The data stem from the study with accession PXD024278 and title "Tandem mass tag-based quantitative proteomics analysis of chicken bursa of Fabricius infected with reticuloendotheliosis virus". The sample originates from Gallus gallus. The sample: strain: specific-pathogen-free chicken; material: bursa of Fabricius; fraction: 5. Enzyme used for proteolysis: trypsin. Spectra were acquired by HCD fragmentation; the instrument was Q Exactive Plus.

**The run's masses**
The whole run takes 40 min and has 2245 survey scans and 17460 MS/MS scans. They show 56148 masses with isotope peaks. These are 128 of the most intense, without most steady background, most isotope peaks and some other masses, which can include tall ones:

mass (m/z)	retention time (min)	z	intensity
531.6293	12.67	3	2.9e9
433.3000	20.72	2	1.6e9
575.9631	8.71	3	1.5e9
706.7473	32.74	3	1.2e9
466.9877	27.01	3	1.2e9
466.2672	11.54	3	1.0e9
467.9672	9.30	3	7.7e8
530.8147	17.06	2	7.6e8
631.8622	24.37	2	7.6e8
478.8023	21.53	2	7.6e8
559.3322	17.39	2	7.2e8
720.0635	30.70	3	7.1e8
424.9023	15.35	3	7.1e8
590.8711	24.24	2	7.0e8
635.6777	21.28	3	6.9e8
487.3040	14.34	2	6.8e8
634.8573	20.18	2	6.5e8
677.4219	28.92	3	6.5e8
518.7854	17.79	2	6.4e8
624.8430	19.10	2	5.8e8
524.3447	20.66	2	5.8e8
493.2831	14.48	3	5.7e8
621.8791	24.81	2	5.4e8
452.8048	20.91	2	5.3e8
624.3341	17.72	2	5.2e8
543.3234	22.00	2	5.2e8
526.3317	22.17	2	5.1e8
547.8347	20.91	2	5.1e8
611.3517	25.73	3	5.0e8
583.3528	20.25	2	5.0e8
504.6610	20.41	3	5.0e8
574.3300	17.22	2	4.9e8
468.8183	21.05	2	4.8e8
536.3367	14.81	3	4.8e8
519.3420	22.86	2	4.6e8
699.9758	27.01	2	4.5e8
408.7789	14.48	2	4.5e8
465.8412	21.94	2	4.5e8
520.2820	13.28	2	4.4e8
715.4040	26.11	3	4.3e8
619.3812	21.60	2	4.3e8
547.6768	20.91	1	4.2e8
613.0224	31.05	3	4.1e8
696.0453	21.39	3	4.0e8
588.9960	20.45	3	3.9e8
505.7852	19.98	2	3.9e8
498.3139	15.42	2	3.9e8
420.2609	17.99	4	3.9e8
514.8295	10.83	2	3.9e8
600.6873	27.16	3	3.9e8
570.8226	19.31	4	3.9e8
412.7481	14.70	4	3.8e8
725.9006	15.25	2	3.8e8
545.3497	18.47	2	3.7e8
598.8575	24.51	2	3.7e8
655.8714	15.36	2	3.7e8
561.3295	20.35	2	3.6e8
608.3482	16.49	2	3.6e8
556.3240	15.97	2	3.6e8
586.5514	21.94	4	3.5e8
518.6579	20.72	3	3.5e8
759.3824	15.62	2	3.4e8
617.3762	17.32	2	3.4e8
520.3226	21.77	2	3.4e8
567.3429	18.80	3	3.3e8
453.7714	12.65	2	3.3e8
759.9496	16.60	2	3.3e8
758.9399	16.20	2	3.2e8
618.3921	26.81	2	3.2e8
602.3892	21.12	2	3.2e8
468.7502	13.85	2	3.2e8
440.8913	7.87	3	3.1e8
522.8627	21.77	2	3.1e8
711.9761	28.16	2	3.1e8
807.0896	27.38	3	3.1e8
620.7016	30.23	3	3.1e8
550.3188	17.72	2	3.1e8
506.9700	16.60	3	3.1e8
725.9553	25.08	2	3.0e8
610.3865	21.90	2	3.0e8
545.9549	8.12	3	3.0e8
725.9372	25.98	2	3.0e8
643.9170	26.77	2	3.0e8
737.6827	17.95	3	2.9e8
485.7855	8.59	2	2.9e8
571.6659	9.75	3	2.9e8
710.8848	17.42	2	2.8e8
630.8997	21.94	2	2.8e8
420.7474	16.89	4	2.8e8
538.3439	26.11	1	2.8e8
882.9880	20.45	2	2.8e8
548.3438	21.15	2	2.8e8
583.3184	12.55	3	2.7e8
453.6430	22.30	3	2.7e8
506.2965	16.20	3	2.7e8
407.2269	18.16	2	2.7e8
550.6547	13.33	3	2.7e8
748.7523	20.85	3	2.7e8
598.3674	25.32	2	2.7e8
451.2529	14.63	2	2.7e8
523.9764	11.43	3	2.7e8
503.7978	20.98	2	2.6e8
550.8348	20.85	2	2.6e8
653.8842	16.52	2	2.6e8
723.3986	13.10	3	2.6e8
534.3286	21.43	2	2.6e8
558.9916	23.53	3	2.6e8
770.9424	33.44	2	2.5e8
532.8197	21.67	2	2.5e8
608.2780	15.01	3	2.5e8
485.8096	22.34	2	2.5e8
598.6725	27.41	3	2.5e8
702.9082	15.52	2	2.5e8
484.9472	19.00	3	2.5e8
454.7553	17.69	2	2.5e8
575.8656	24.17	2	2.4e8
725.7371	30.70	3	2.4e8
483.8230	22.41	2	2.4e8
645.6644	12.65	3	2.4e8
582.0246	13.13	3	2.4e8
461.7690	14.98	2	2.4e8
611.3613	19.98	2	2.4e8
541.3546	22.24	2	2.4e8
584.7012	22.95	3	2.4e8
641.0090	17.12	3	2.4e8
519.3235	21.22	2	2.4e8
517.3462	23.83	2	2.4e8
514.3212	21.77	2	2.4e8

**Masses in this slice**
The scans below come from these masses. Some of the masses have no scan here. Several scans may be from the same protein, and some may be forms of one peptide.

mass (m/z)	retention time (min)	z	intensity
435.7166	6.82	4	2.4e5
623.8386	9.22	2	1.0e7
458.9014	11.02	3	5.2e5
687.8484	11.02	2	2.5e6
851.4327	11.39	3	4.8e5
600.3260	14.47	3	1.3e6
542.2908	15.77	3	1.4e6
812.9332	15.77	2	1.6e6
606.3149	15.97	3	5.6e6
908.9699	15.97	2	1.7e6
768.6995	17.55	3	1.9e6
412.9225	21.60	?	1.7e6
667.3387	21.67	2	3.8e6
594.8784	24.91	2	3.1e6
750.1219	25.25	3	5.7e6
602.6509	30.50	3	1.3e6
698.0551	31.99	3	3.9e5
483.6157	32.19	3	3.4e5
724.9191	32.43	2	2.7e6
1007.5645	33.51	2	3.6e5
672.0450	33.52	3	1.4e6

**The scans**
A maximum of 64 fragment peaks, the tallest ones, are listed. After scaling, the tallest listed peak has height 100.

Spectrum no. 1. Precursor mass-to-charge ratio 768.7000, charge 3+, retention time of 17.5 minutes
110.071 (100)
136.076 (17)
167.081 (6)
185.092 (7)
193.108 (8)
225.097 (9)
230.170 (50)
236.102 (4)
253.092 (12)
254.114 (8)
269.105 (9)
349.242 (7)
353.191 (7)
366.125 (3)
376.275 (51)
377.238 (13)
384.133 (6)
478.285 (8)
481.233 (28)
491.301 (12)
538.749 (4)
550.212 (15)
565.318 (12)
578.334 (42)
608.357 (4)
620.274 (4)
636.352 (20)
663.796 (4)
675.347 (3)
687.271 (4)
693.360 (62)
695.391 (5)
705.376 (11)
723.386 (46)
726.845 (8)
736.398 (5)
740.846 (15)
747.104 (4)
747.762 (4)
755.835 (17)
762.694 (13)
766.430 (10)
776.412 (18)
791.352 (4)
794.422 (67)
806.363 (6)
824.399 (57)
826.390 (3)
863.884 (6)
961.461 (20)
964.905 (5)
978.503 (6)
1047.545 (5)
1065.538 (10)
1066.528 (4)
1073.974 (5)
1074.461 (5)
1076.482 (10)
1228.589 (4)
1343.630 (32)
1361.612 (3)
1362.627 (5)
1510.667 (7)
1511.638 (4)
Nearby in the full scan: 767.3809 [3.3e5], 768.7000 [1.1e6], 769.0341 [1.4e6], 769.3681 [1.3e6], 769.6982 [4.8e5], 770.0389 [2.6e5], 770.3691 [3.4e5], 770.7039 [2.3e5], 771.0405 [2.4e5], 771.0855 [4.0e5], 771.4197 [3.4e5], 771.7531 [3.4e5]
Match: (+229.16)-FTSASAPSSYDHMDSDK(+229.16)
Conf.: near certain
Source protein: Torsin 1A interacting protein 2 (TOR1AIP2, A0A8V0Y727)
Assignments:
  110.071 immonium H
  136.076 immonium Y
  167.081 int(PS-H2O)
  185.092 int(PS)
  225.097 int(DH-CO)
  230.170 whole tag
  253.092 int(DH)
  269.105 int(HM)
  349.242 a1
  376.275 y1
  377.238 b1
  384.133 int(DHM)
  478.285 b2
  481.233 y6^2
  491.301 y2
  538.749 y7^2
  550.212 int(PSSYD)
  565.318 b3
  578.334 y3
  608.357 a4
  620.274 y8^2
  636.352 b4
  663.796 y9^2
  675.347 y4-H2O
  687.271 int(PSSYDH)
  693.360 y4
  695.391 a5
  705.376 b5-H2O
  723.386 b5
  740.846 b12^2
  755.835 y11^2
  762.694 p-H2O^3
  766.430 a6
  776.412 b6-H2O
  791.352 y12^2
  794.422 b6
  806.363 b13^2
  824.399 y5
  863.884 b14^2
  961.461 y6
  964.905 b16^2
  978.503 b8
  1065.538 b9
  1076.482 y7
  1228.589 b10
  1343.630 b11
  1510.667 y11

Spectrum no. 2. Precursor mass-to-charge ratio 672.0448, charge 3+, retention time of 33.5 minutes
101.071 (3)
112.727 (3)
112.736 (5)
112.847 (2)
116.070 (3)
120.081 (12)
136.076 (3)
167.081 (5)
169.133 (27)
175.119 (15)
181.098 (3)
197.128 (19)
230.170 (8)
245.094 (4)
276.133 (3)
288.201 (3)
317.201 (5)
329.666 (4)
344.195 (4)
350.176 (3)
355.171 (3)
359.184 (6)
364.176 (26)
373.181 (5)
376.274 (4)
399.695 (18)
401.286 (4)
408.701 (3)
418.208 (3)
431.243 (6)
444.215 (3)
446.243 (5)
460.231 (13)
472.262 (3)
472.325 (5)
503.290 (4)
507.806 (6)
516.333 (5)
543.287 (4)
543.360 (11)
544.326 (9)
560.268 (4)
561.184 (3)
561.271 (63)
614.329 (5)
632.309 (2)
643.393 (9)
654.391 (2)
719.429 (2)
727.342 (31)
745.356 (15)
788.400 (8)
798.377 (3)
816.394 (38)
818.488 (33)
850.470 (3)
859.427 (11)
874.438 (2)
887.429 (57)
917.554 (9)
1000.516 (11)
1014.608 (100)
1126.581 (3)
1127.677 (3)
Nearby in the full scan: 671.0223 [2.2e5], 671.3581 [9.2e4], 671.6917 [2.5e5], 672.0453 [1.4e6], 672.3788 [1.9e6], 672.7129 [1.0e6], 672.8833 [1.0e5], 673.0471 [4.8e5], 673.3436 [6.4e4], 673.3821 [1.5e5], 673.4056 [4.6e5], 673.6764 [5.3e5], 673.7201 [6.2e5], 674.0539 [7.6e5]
Match: (+229.16)-SEDPSAALPVFQAALLR
Conf.: near certain
Source protein: Centrosomal protein 170 (CEP170, A0A8V0Y6Y2)
Assignments:
  101.071 immonium Q
  120.081 immonium F
  169.133 int(PV-CO)
  175.119 y1
  197.128 int(PV)
  230.170 whole tag
  276.133 int(FQ)
  288.201 y2
  317.201 b1
  344.195 int(PVF)
  401.286 y3
  418.208 int(FQAA)
  446.243 b2
  472.325 y4
  507.806 y9^2
  543.360 y5
  561.271 b3
  614.329 int(PVFQAA)
  654.391 y6-NH3
  727.342 b5-H2O
  745.356 b5
  788.400 a6
  798.377 b6-H2O
  816.394 b6
  818.488 y7
  887.429 b7
  917.554 y8
  1000.516 b8
  1014.608 y9
Apparently also in the isolation window: (+229.16)-SNIVPM(+15.99)FEAYITNLR, charge 3, m/z 671.69; its peaks: b2 431.243, y4 503.290, b3 544.326, b4 643.393, y9 1126.581

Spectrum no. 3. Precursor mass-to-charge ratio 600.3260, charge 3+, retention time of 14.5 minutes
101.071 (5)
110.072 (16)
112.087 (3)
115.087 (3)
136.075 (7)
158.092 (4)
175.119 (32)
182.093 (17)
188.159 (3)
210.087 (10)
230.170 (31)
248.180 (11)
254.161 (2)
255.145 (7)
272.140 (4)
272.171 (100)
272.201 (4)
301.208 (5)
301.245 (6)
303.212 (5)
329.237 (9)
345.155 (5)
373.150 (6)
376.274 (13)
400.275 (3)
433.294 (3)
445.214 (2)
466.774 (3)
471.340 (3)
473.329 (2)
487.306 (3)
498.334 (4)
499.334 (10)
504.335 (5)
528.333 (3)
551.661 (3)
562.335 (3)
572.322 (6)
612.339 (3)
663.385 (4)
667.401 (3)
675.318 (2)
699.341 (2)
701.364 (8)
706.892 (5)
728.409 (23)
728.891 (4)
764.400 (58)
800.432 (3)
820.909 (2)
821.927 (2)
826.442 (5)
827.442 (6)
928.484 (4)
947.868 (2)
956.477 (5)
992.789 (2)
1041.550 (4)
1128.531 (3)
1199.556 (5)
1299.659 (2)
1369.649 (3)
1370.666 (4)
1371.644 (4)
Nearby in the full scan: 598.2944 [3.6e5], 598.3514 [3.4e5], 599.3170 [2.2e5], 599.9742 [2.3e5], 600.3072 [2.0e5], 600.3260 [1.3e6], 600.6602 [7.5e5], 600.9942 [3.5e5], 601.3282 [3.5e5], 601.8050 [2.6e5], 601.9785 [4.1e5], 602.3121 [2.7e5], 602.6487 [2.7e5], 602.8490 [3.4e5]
Match: (+229.16)-VAGDEVQLTNRDPR
Conf.: near certain
Source protein: Solute carrier organic anion transporter family member (SLCO2B1, A0A8V0XD68)
Assignments:
  101.071 immonium Q
  112.087 immonium R-NH3
  158.092 y1-NH3
  175.119 y1
  230.170 whole tag
  254.161 y2-H2O
  255.145 y2-NH3
  272.171 y2
  301.245 a1
  329.237 b1
  400.275 b2
  572.322 b4
  701.364 b5
  706.892 b11^2
  764.400 b12^2
  800.432 b6
  928.484 b7

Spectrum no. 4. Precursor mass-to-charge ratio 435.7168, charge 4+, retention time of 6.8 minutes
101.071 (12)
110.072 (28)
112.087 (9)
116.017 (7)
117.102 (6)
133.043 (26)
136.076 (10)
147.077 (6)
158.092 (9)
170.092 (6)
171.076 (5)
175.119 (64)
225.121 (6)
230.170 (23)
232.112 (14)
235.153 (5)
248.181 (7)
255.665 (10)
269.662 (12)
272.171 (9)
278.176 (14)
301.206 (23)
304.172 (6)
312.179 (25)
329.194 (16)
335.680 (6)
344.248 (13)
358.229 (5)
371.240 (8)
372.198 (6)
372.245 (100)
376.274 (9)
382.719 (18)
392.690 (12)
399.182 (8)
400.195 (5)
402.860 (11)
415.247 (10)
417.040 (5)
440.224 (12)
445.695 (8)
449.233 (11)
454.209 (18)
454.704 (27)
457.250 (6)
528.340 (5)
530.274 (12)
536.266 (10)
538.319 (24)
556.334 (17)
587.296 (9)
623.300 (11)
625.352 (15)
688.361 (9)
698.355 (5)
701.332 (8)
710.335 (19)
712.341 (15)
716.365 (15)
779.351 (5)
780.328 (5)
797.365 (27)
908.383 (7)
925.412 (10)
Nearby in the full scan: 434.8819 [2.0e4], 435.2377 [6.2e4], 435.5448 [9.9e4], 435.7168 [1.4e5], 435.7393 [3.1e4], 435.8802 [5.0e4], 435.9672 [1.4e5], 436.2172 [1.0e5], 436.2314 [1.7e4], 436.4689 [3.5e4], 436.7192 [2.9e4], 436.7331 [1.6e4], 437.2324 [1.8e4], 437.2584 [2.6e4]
Match: (+229.16)-AAPSC(+57.02)VQSSSSHHR
Conf.: near certain
Source protein: Centrosomal protein 170 (CEP170, A0A8V0Y6Y2)
Assignments:
  101.071 immonium Q
  110.072 immonium H
  112.087 immonium R-NH3
  133.043 immonium C(cam)
  158.092 y1-NH3
  175.119 y1
  225.121 y3^2
  230.170 whole tag
  301.206 b1
  312.179 y2
  344.248 a2
  372.245 b2
  399.182 y7^2
  449.233 y3
  454.209 y8-H2O^2
  454.704 y8-NH3^2
  536.266 y4
  538.319 b4-H2O
  556.334 b4
  623.300 y5
  688.361 a5
  698.355 b5-H2O
  710.335 y6
  716.365 b5
  779.351 y7-H2O
  780.328 y7-NH3
  797.365 y7
  908.383 y8-NH3
  925.412 y8

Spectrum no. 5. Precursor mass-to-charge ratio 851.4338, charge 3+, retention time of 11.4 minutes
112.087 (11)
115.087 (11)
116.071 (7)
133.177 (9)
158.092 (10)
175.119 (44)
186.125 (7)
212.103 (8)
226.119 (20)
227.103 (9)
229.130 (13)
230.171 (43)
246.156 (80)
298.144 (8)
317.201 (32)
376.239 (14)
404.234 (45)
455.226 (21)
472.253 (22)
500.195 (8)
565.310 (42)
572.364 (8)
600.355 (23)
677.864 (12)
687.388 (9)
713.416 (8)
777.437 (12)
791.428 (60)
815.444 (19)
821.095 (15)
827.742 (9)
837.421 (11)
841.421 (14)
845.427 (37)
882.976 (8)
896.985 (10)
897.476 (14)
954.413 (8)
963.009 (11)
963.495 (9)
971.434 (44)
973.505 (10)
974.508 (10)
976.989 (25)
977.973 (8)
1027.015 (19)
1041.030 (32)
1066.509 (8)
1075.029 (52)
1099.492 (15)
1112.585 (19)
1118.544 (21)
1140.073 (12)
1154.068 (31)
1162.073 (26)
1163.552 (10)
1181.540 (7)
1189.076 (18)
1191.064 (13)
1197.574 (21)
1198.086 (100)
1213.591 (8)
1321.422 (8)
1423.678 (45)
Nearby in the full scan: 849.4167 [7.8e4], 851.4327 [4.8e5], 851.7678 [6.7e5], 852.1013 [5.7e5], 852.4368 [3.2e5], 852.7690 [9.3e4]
Match: (+229.16)-SSPVSQSARPQVQPNC(+57.02)QPEAR
Conf.: near certain
Source protein: Centrosomal protein 170 (CEP170, A0A8V0Y6Y2)
Assignments:
  112.087 immonium R-NH3
  158.092 y1-NH3
  175.119 y1
  212.103 int(PN)
  226.119 int(PQ)
  227.103 int(PE)
  229.130 y2-NH3
  230.171 whole tag
  246.156 y2
  317.201 b1
  376.239 a2
  404.234 b2
  455.226 y4-NH3
  472.253 y4
  500.195 int(QPNC(+57.02))
  565.310 b9^2
  600.355 b4
  677.864 b11^2
  687.388 b5
  791.428 b13^2
  815.444 b6
  845.427 p-H2O^3
  896.985 b15^2
  954.413 y8-NH3
  971.434 y8
  973.505 b8
  974.508 b8 isotope
  976.989 b16^2
  1041.030 b17^2
  1066.509 y19-NH3^2
  1075.029 y19^2
  1099.492 y9
  1112.585 b9-NH3
  1118.544 y20^2
  1154.068 b19^2
  1181.540 y10-NH3
  1423.678 y12

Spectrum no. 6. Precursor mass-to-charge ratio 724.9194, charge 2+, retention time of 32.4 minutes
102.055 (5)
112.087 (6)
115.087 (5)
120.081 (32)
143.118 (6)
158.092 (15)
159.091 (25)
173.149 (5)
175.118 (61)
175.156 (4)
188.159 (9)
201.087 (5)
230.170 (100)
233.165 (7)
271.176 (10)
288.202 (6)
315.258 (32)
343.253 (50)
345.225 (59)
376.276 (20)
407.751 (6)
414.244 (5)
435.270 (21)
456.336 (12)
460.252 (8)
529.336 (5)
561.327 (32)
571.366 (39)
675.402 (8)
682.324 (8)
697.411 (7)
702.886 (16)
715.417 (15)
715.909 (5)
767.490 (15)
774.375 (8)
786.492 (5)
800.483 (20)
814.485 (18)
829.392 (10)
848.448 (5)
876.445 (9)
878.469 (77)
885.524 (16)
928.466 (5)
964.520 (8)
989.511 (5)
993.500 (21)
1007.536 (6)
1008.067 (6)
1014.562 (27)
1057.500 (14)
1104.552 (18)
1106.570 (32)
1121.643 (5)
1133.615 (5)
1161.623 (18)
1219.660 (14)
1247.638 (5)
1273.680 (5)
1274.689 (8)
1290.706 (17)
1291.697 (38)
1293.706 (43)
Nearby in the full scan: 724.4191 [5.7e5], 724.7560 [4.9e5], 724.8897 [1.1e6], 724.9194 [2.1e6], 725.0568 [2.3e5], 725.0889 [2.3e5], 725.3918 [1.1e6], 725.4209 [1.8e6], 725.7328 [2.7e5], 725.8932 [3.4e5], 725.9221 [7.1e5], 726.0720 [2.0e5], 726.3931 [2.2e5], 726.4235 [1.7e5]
Match: (+229.16)-LLN(+0.98)GSVAEFLR
Conf.: near certain
Source protein: Adenylyl cyclase-associated protein (CAP2, A0A8V0YFL6)
Assignments:
  102.055 immonium E
  112.087 immonium R-NH3
  120.081 immonium F
  158.092 y1-NH3
  175.118 y1
  201.087 int(AE)
  230.170 whole tag
  271.176 y2-NH3
  288.202 y2
  315.258 a1
  343.253 b1
  435.270 y3
  456.336 b2
  571.366 b3
  697.411 b5-H2O
  715.417 b5
  715.909 p-H2O^2
  786.492 a6
  814.485 b6
  878.469 y8
  885.524 b7
  993.500 y9
  1014.562 b8
  1106.570 y10
  1161.623 b9

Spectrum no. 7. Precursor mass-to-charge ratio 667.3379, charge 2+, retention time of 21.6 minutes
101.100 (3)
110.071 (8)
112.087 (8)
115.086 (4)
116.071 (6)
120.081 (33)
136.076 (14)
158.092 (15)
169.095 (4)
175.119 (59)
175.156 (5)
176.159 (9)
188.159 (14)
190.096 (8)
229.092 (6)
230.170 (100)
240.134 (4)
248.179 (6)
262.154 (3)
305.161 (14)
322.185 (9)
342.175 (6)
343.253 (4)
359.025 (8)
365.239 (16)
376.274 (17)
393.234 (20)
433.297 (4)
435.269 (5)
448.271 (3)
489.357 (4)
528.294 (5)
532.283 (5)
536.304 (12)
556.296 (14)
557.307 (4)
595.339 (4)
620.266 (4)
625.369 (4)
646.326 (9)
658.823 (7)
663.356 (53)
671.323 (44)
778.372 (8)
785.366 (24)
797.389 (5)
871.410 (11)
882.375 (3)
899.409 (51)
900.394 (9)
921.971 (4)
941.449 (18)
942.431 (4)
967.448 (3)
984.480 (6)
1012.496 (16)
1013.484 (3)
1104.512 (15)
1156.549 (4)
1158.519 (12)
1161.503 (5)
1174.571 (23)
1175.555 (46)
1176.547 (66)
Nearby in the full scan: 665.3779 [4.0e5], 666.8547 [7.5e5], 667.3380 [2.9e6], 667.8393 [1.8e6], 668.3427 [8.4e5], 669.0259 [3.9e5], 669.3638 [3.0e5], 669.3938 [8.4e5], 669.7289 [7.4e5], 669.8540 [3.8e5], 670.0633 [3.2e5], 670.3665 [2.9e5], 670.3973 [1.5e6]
Match: (+229.16)-YYDNNLFR
Conf.: near certain
Source protein: Solute carrier organic anion transporter family member (SLCO2B1, A0A8V0XD68)
Assignments:
  112.087 immonium R-NH3
  120.081 immonium F
  136.076 immonium Y
  158.092 y1-NH3
  175.119 y1
  229.092 int(NN)
  230.170 whole tag
  305.161 y2-NH3
  322.185 y2
  342.175 int(NNL)
  365.239 a1
  393.234 b1
  435.269 y3
  528.294 a2
  532.283 y4-NH3
  556.296 b2
  646.326 y5-NH3
  658.823 p-NH3^2
  663.356 y5
  671.323 b3
  785.366 b4
  871.410 a5
  882.375 b5-NH3
  899.409 b5
  941.449 y7
  1012.496 b6

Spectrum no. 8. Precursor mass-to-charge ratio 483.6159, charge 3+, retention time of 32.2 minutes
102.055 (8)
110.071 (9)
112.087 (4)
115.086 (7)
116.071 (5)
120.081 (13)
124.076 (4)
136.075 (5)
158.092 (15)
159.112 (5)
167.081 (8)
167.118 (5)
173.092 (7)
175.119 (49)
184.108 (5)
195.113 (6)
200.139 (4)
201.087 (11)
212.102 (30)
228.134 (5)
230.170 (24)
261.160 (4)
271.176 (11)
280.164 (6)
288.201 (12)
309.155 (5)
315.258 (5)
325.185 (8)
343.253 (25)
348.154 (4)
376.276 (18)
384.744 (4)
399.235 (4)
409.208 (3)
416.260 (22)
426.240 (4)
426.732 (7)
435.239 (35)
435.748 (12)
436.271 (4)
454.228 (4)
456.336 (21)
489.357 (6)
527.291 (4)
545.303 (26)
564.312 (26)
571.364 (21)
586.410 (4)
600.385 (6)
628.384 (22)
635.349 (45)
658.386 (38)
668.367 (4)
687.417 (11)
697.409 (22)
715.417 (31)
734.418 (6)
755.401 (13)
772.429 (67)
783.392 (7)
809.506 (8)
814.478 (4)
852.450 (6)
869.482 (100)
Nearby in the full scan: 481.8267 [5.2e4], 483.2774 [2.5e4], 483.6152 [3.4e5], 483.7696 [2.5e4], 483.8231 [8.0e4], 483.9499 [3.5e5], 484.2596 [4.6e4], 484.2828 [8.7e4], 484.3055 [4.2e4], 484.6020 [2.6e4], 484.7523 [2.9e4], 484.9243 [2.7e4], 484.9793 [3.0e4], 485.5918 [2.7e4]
The same neutral mass as scan 6, at another charge and at about the same time. Shared peaks include scan 6's b1, b2, b3, b5, b6, y1 and y2.
Match: (+229.16)-LLN(+0.98)GSVAEFLR
Conf.: near certain
Source protein: Adenylyl cyclase-associated protein (CAP2, A0A8V0YFL6)
Assignments:
  102.055 immonium E
  112.087 immonium R-NH3
  120.081 immonium F
  158.092 y1-NH3
  175.119 y1
  230.170 whole tag
  271.176 y2-NH3
  288.201 y2
  315.258 a1
  343.253 b1
  348.154 int(AEF)
  456.336 b2
  564.312 y4
  571.364 b3
  628.384 b4
  635.349 y5
  687.417 a5
  697.409 b5-H2O
  715.417 b5
  734.418 y6
  814.478 b6

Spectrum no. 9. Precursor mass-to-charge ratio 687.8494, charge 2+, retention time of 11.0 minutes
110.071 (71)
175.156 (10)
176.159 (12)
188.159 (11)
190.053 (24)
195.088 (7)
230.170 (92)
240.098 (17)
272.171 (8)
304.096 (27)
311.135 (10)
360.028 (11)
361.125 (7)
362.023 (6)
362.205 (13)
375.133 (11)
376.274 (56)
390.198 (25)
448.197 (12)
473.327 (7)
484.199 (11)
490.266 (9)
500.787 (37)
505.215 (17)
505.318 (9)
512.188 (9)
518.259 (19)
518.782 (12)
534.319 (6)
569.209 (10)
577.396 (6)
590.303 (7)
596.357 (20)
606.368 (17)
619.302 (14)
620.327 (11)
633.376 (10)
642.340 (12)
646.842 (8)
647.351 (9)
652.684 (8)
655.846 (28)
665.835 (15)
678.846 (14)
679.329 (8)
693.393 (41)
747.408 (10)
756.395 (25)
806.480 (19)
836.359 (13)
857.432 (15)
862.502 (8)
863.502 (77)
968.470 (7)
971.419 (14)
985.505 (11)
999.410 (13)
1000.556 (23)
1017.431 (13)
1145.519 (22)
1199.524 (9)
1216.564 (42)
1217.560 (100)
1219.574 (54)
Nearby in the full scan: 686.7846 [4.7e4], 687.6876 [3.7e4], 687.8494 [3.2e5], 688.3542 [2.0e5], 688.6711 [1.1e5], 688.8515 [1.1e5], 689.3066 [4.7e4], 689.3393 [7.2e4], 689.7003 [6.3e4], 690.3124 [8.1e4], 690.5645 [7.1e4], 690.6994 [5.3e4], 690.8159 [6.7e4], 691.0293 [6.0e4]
Match: (+42.01)-M(+15.99)NAHGLSTEK(+229.16)
Conf.: near certain
Source protein: Bleomycin hydrolase (BLMH, P87362)
Assignments:
  110.071 immonium H
  190.053 b1
  230.170 whole tag
  240.098 b2-CH4SO
  304.096 b2
  311.135 b3-CH4SO
  375.133 b3
  376.274 y1
  484.199 a4
  500.787 y7^2
  505.215 b5-CH4SO
  505.318 y2
  512.188 b4
  569.209 b5
  606.368 y3
  655.846 p-CH4SO^2
  678.846 p-H2O^2
  679.329 p-NH3^2
  693.393 y4
  806.480 y5
  863.502 y6
  971.419 a9
  999.410 b9
  1000.556 y7

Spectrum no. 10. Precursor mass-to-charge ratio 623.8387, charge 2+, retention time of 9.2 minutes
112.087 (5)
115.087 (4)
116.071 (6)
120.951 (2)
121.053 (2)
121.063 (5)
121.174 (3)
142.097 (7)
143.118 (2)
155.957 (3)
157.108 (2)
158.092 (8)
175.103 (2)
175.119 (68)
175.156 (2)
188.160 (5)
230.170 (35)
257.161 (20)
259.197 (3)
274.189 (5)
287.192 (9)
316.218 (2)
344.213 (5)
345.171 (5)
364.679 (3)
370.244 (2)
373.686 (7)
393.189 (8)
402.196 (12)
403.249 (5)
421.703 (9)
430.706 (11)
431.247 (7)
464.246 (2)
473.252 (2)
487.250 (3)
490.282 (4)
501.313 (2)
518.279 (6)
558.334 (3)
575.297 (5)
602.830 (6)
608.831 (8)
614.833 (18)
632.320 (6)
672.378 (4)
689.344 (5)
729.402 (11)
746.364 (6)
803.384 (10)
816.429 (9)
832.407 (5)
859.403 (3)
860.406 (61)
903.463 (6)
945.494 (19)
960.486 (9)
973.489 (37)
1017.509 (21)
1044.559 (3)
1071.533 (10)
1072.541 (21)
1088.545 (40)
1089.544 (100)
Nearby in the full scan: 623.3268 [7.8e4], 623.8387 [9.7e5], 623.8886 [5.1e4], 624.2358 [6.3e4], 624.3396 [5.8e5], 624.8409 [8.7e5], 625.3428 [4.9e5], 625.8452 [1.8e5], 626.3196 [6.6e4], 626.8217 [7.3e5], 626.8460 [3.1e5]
Match: (+229.16)-GGSSGGGGGGIVR
Conf.: near certain
Source protein: ATP-dependent RNA helicase DDX42 (DDX42, Q5F485)
Assignments:
  112.087 immonium R-NH3
  157.108 y1-H2O
  158.092 y1-NH3
  175.119 y1
  230.170 whole tag
  257.161 y2-NH3
  259.197 a1
  274.189 y2
  287.192 b1
  316.218 a2
  344.213 b2
  370.244 y3-NH3
  403.249 a3
  431.247 b3
  490.282 a4
  501.313 y5
  518.279 b4
  558.334 y6
  575.297 b5
  614.833 p-H2O^2
  632.320 b6
  672.378 y8
  689.344 b7
  729.402 y9
  746.364 b8
  803.384 b9
  816.429 y10
  832.407 a10
  860.406 b10
  903.463 y11
  945.494 a11
  960.486 y12
  973.489 b11

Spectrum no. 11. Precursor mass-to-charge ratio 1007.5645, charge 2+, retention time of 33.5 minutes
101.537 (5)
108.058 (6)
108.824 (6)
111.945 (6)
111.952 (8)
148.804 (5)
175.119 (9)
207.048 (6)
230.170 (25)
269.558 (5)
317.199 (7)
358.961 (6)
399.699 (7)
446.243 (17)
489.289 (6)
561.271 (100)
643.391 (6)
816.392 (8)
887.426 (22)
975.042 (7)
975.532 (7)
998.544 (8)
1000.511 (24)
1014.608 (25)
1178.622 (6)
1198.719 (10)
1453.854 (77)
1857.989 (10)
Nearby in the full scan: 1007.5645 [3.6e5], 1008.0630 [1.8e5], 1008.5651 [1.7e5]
Same neutral mass as scan 2, at another charge and at about the same time. Shared peaks include that scan's b1, b2, b3, b6, b7, b8, y1 and y9.
Match: (+229.16)-SEDPSAALPVFQAALLR
Conf.: very likely
Source protein: Centrosomal protein 170 (CEP170, A0A8V0Y6Y2)
Assignments:
  175.119 y1
  230.170 whole tag
  317.199 b1
  446.243 b2
  561.271 b3
  816.392 b6
  887.426 b7
  998.544 p-H2O^2
  1000.511 b8
  1014.608 y9
  1178.622 b10-H2O
  1198.719 y11
  1453.854 y14

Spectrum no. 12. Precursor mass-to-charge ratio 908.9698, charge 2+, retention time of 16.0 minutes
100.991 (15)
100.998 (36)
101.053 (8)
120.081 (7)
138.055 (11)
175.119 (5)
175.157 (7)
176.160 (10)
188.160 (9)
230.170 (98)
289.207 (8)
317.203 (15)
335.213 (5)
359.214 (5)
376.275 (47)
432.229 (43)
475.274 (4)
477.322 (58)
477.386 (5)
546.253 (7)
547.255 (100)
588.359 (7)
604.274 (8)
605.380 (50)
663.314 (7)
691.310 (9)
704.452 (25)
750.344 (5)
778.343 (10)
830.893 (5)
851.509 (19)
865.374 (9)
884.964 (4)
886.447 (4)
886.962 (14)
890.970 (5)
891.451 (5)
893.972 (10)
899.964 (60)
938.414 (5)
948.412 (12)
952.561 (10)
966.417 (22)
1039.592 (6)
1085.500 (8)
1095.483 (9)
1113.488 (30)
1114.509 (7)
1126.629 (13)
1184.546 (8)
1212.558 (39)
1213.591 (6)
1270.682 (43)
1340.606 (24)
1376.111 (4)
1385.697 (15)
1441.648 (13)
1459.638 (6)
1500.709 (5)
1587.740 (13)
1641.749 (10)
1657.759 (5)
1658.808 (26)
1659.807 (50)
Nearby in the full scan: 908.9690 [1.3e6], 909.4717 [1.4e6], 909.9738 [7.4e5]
Match: (+229.16)-SDN(+0.98)GSSSTFVQTK(+229.16)
Conf.: near certain
Source protein: Smoothelin (SMTN, A0A8V0ZU10)
Assignments:
  120.081 immonium F
  230.170 whole tag
  289.207 a1
  317.203 b1
  376.275 y1
  432.229 b2
  477.322 y2
  547.255 b3
  588.359 y3-NH3
  604.274 b4
  605.380 y3
  663.314 a5
  691.310 b5
  704.452 y4
  750.344 a6
  778.343 b6
  851.509 y5
  865.374 b7
  899.964 p-H2O^2
  948.412 b8-H2O
  952.561 y6
  966.417 b8
  1039.592 y7
  1085.500 a9
  1095.483 b9-H2O
  1113.488 b9
  1126.629 y8
  1212.558 b10
  1270.682 y10
  1340.606 b11
  1385.697 y11
  1441.648 b12
  1500.709 y12

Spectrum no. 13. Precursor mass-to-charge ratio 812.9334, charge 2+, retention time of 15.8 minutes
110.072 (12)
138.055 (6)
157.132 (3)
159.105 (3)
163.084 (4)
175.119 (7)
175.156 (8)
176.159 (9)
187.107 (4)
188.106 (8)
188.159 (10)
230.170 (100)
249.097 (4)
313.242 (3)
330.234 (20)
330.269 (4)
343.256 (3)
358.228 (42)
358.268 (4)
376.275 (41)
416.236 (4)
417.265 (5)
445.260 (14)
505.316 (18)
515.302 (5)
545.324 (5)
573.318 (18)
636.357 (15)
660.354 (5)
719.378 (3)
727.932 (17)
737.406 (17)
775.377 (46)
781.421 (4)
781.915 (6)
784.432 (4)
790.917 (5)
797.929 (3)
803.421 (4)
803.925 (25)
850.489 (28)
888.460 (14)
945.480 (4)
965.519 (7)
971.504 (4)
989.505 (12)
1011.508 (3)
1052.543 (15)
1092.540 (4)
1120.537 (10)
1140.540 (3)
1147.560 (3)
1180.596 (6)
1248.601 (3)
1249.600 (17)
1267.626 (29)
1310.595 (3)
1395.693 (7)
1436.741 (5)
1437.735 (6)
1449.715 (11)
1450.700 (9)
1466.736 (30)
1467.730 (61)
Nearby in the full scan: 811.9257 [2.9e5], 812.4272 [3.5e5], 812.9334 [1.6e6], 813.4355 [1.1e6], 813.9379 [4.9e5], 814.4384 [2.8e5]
Match: (+229.16)-QSQSDLTMEK(+229.16)
Conf.: near certain
Source protein: non-specific serine/threonine protein kinase (TLK2, A0A3Q2TUS7)
Assignments:
  230.170 whole tag
  330.234 a1
  358.228 b1
  376.275 y1
  417.265 a2
  445.260 b2
  505.316 y2
  545.324 a3
  573.318 b3
  636.357 y3
  660.354 b4
  737.406 y4
  775.377 b5
  803.925 p-H2O^2
  850.489 y5
  888.460 b6
  965.519 y6
  971.504 b7-H2O
  989.505 b7
  1052.543 y7
  1120.537 b8
  1180.596 y8
  1249.600 b9
  1267.626 y9

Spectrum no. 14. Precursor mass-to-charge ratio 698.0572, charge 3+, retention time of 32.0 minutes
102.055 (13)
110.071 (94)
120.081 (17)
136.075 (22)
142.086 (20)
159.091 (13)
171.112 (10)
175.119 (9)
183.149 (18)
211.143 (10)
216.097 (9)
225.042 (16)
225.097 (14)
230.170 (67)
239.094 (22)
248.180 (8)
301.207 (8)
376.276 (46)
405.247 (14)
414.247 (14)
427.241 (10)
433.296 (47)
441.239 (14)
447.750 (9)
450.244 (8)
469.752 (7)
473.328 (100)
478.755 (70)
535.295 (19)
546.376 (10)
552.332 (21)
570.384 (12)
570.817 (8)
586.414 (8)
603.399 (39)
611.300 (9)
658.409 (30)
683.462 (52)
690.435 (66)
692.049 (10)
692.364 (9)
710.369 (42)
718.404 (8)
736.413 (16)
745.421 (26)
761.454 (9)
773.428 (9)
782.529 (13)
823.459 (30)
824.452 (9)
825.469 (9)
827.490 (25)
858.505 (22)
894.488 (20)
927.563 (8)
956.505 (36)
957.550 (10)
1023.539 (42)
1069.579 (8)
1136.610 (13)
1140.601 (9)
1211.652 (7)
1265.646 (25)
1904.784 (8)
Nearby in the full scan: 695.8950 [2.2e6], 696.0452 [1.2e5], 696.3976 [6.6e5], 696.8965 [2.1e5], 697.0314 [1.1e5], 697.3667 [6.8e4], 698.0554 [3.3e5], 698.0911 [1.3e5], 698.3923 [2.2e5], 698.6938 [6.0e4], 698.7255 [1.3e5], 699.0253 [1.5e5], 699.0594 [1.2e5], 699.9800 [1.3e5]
Match: (+229.16)-YMSVIAELEHSGLGK(+229.16)
Conf.: near certain
Source protein: ATP synthase mitochondrial F1 complex assembly factor 1 (ATPAF1, A0A8V0ZT65)
Assignments:
  102.055 immonium E
  110.071 immonium H
  136.075 immonium Y
  171.112 int(GL)
  225.097 int(HS)
  230.170 whole tag
  376.276 y1
  405.247 y6-H2O^2
  414.247 y6^2
  433.296 y2
  546.376 y3
  603.399 y4
  611.300 b3
  690.435 y5
  692.049 p-H2O^3
  692.364 b4-H2O
  710.369 b4
  823.459 b5
  827.490 y6
  894.488 b6
  1023.539 b7
  1136.610 b8
  1265.646 b9

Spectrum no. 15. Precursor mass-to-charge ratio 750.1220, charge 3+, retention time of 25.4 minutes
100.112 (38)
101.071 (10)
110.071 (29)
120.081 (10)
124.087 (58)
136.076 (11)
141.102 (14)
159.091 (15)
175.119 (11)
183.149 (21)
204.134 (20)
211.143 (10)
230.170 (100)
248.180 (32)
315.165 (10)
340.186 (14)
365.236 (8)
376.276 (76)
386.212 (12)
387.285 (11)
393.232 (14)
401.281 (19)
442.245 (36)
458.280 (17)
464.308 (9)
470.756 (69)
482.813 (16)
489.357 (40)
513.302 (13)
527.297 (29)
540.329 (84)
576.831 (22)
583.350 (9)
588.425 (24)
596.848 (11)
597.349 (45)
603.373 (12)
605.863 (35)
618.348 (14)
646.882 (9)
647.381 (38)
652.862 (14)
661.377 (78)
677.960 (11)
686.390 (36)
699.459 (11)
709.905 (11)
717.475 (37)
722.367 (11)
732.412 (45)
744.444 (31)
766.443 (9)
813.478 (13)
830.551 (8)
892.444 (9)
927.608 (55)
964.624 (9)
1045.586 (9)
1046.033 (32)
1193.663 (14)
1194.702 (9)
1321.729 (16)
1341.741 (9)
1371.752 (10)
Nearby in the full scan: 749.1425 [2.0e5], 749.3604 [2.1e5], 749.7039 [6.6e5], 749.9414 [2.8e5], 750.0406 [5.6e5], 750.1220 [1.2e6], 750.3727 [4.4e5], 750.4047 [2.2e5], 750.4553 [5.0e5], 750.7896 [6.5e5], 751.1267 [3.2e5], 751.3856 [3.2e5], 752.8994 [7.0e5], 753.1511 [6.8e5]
Match: (+229.16)-K(+229.16)TLYN(+0.98)NQPIEVLK(+229.16)
Conf.: very likely
Source protein: Bleomycin hydrolase (BLMH, P87362)
Assignments:
  101.071 immonium Q
  136.076 immonium Y
  230.170 whole tag
  340.186 int(PIE)
  376.276 y1
  401.281 b3^2
  464.308 y6^2
  482.813 b4^2
  489.357 y2
  540.329 b5^2
  588.425 y3
  597.349 b6^2
  652.862 b7-NH3^2
  661.377 b7^2
  699.459 y4-H2O
  709.905 b8^2
  717.475 y4
  744.444 p-NH3^3
  766.443 b9^2
  830.551 y5
  927.608 y6
  964.624 b4
  1321.729 b7

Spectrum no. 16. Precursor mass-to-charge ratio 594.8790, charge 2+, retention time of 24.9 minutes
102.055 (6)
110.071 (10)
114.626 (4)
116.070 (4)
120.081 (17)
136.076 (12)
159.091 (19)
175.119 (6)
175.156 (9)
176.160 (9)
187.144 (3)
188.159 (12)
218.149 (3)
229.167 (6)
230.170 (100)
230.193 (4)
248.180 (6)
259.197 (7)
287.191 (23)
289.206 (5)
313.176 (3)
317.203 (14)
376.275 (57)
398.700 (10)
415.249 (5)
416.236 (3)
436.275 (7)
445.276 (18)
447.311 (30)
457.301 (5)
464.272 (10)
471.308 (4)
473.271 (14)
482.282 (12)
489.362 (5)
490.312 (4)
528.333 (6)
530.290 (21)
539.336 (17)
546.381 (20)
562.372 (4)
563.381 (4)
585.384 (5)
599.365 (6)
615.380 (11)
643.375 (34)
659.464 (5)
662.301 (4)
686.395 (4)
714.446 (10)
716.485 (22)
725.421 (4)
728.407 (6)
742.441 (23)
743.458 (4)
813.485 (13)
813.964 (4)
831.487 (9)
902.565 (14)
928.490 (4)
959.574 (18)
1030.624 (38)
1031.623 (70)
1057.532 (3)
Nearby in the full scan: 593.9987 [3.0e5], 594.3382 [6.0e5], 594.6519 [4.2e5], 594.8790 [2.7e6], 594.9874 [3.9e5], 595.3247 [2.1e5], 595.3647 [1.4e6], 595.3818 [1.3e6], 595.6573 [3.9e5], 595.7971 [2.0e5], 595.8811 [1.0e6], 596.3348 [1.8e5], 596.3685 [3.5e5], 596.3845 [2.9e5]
Match: (+229.16)-GWGLVAK(+229.16)
Conf.: near certain
Source protein: Histone-lysine N-methyltransferase NSD2 (WHSC1, A0A8V0Z049)
Assignments:
  159.091 immonium W
  230.170 whole tag
  259.197 a1
  287.191 b1
  376.275 y1
  445.276 a2
  447.311 y2
  473.271 b2
  530.290 b3
  546.381 y3
  615.380 a4
  643.375 b4
  659.464 y4
  714.446 a5
  716.485 y5
  742.441 b5
  813.485 b6
  902.565 y6

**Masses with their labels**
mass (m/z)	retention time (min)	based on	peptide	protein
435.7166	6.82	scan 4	(+229.16)-AAPSC(+57.02)VQSSSSHHR	CEP170
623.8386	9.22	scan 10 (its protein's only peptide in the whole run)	(+229.16)-GGSSGGGGGGIVR	DDX42 (rests on one peptide)
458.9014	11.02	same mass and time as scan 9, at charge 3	(+42.01)-M(+15.99)NAHGLSTEK(+229.16)	BLMH
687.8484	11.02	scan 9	(+42.01)-M(+15.99)NAHGLSTEK(+229.16)	BLMH
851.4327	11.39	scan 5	(+229.16)-SSPVSQSARPQVQPNC(+57.02)QPEAR	CEP170
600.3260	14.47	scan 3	(+229.16)-VAGDEVQLTNRDPR	SLCO2B1
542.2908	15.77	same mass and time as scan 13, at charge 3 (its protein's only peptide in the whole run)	(+229.16)-QSQSDLTMEK(+229.16)	TLK2 (rests on one peptide)
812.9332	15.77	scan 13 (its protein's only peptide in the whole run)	(+229.16)-QSQSDLTMEK(+229.16)	TLK2 (rests on one peptide)
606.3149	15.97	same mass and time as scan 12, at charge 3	(+229.16)-SDN(+0.98)GSSSTFVQTK(+229.16)	SMTN
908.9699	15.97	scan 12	(+229.16)-SDN(+0.98)GSSSTFVQTK(+229.16)	SMTN
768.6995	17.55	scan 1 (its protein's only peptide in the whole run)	(+229.16)-FTSASAPSSYDHMDSDK(+229.16)	TOR1AIP2 (rests on one peptide)
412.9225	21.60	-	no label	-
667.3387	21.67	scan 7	(+229.16)-YYDNNLFR	SLCO2B1
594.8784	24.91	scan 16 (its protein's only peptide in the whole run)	(+229.16)-GWGLVAK(+229.16)	WHSC1 (rests on one peptide)
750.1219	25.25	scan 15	(+229.16)-K(+229.16)TLYN(+0.98)NQPIEVLK(+229.16)	BLMH
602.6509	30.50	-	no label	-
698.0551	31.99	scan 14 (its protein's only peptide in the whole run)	(+229.16)-YMSVIAELEHSGLGK(+229.16)	ATPAF1 (rests on one peptide)
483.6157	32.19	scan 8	(+229.16)-LLN(+0.98)GSVAEFLR	CAP2
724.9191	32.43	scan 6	(+229.16)-LLN(+0.98)GSVAEFLR	CAP2
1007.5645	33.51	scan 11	(+229.16)-SEDPSAALPVFQAALLR	CEP170
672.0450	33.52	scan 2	(+229.16)-SEDPSAALPVFQAALLR	CEP170

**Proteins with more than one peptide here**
- Scans 2, 4, 5 and 11: 3 peptides of Centrosomal protein 170 (CEP170, A0A8V0Y6Y2). These scans cover residues 322-335, 348-364 and 1372-1392 of its 1434 residues.
- Scans 3 and 7: 2 peptides of Solute carrier organic anion transporter family member (SLCO2B1, A0A8V0XD68). These scans cover residues 280-293 and 643-650 of its 709 residues.
- Scans 9 and 15: 2 peptides of Bleomycin hydrolase (BLMH, P87362). These scans cover residues 1-10 and 297-309 of its 455 residues.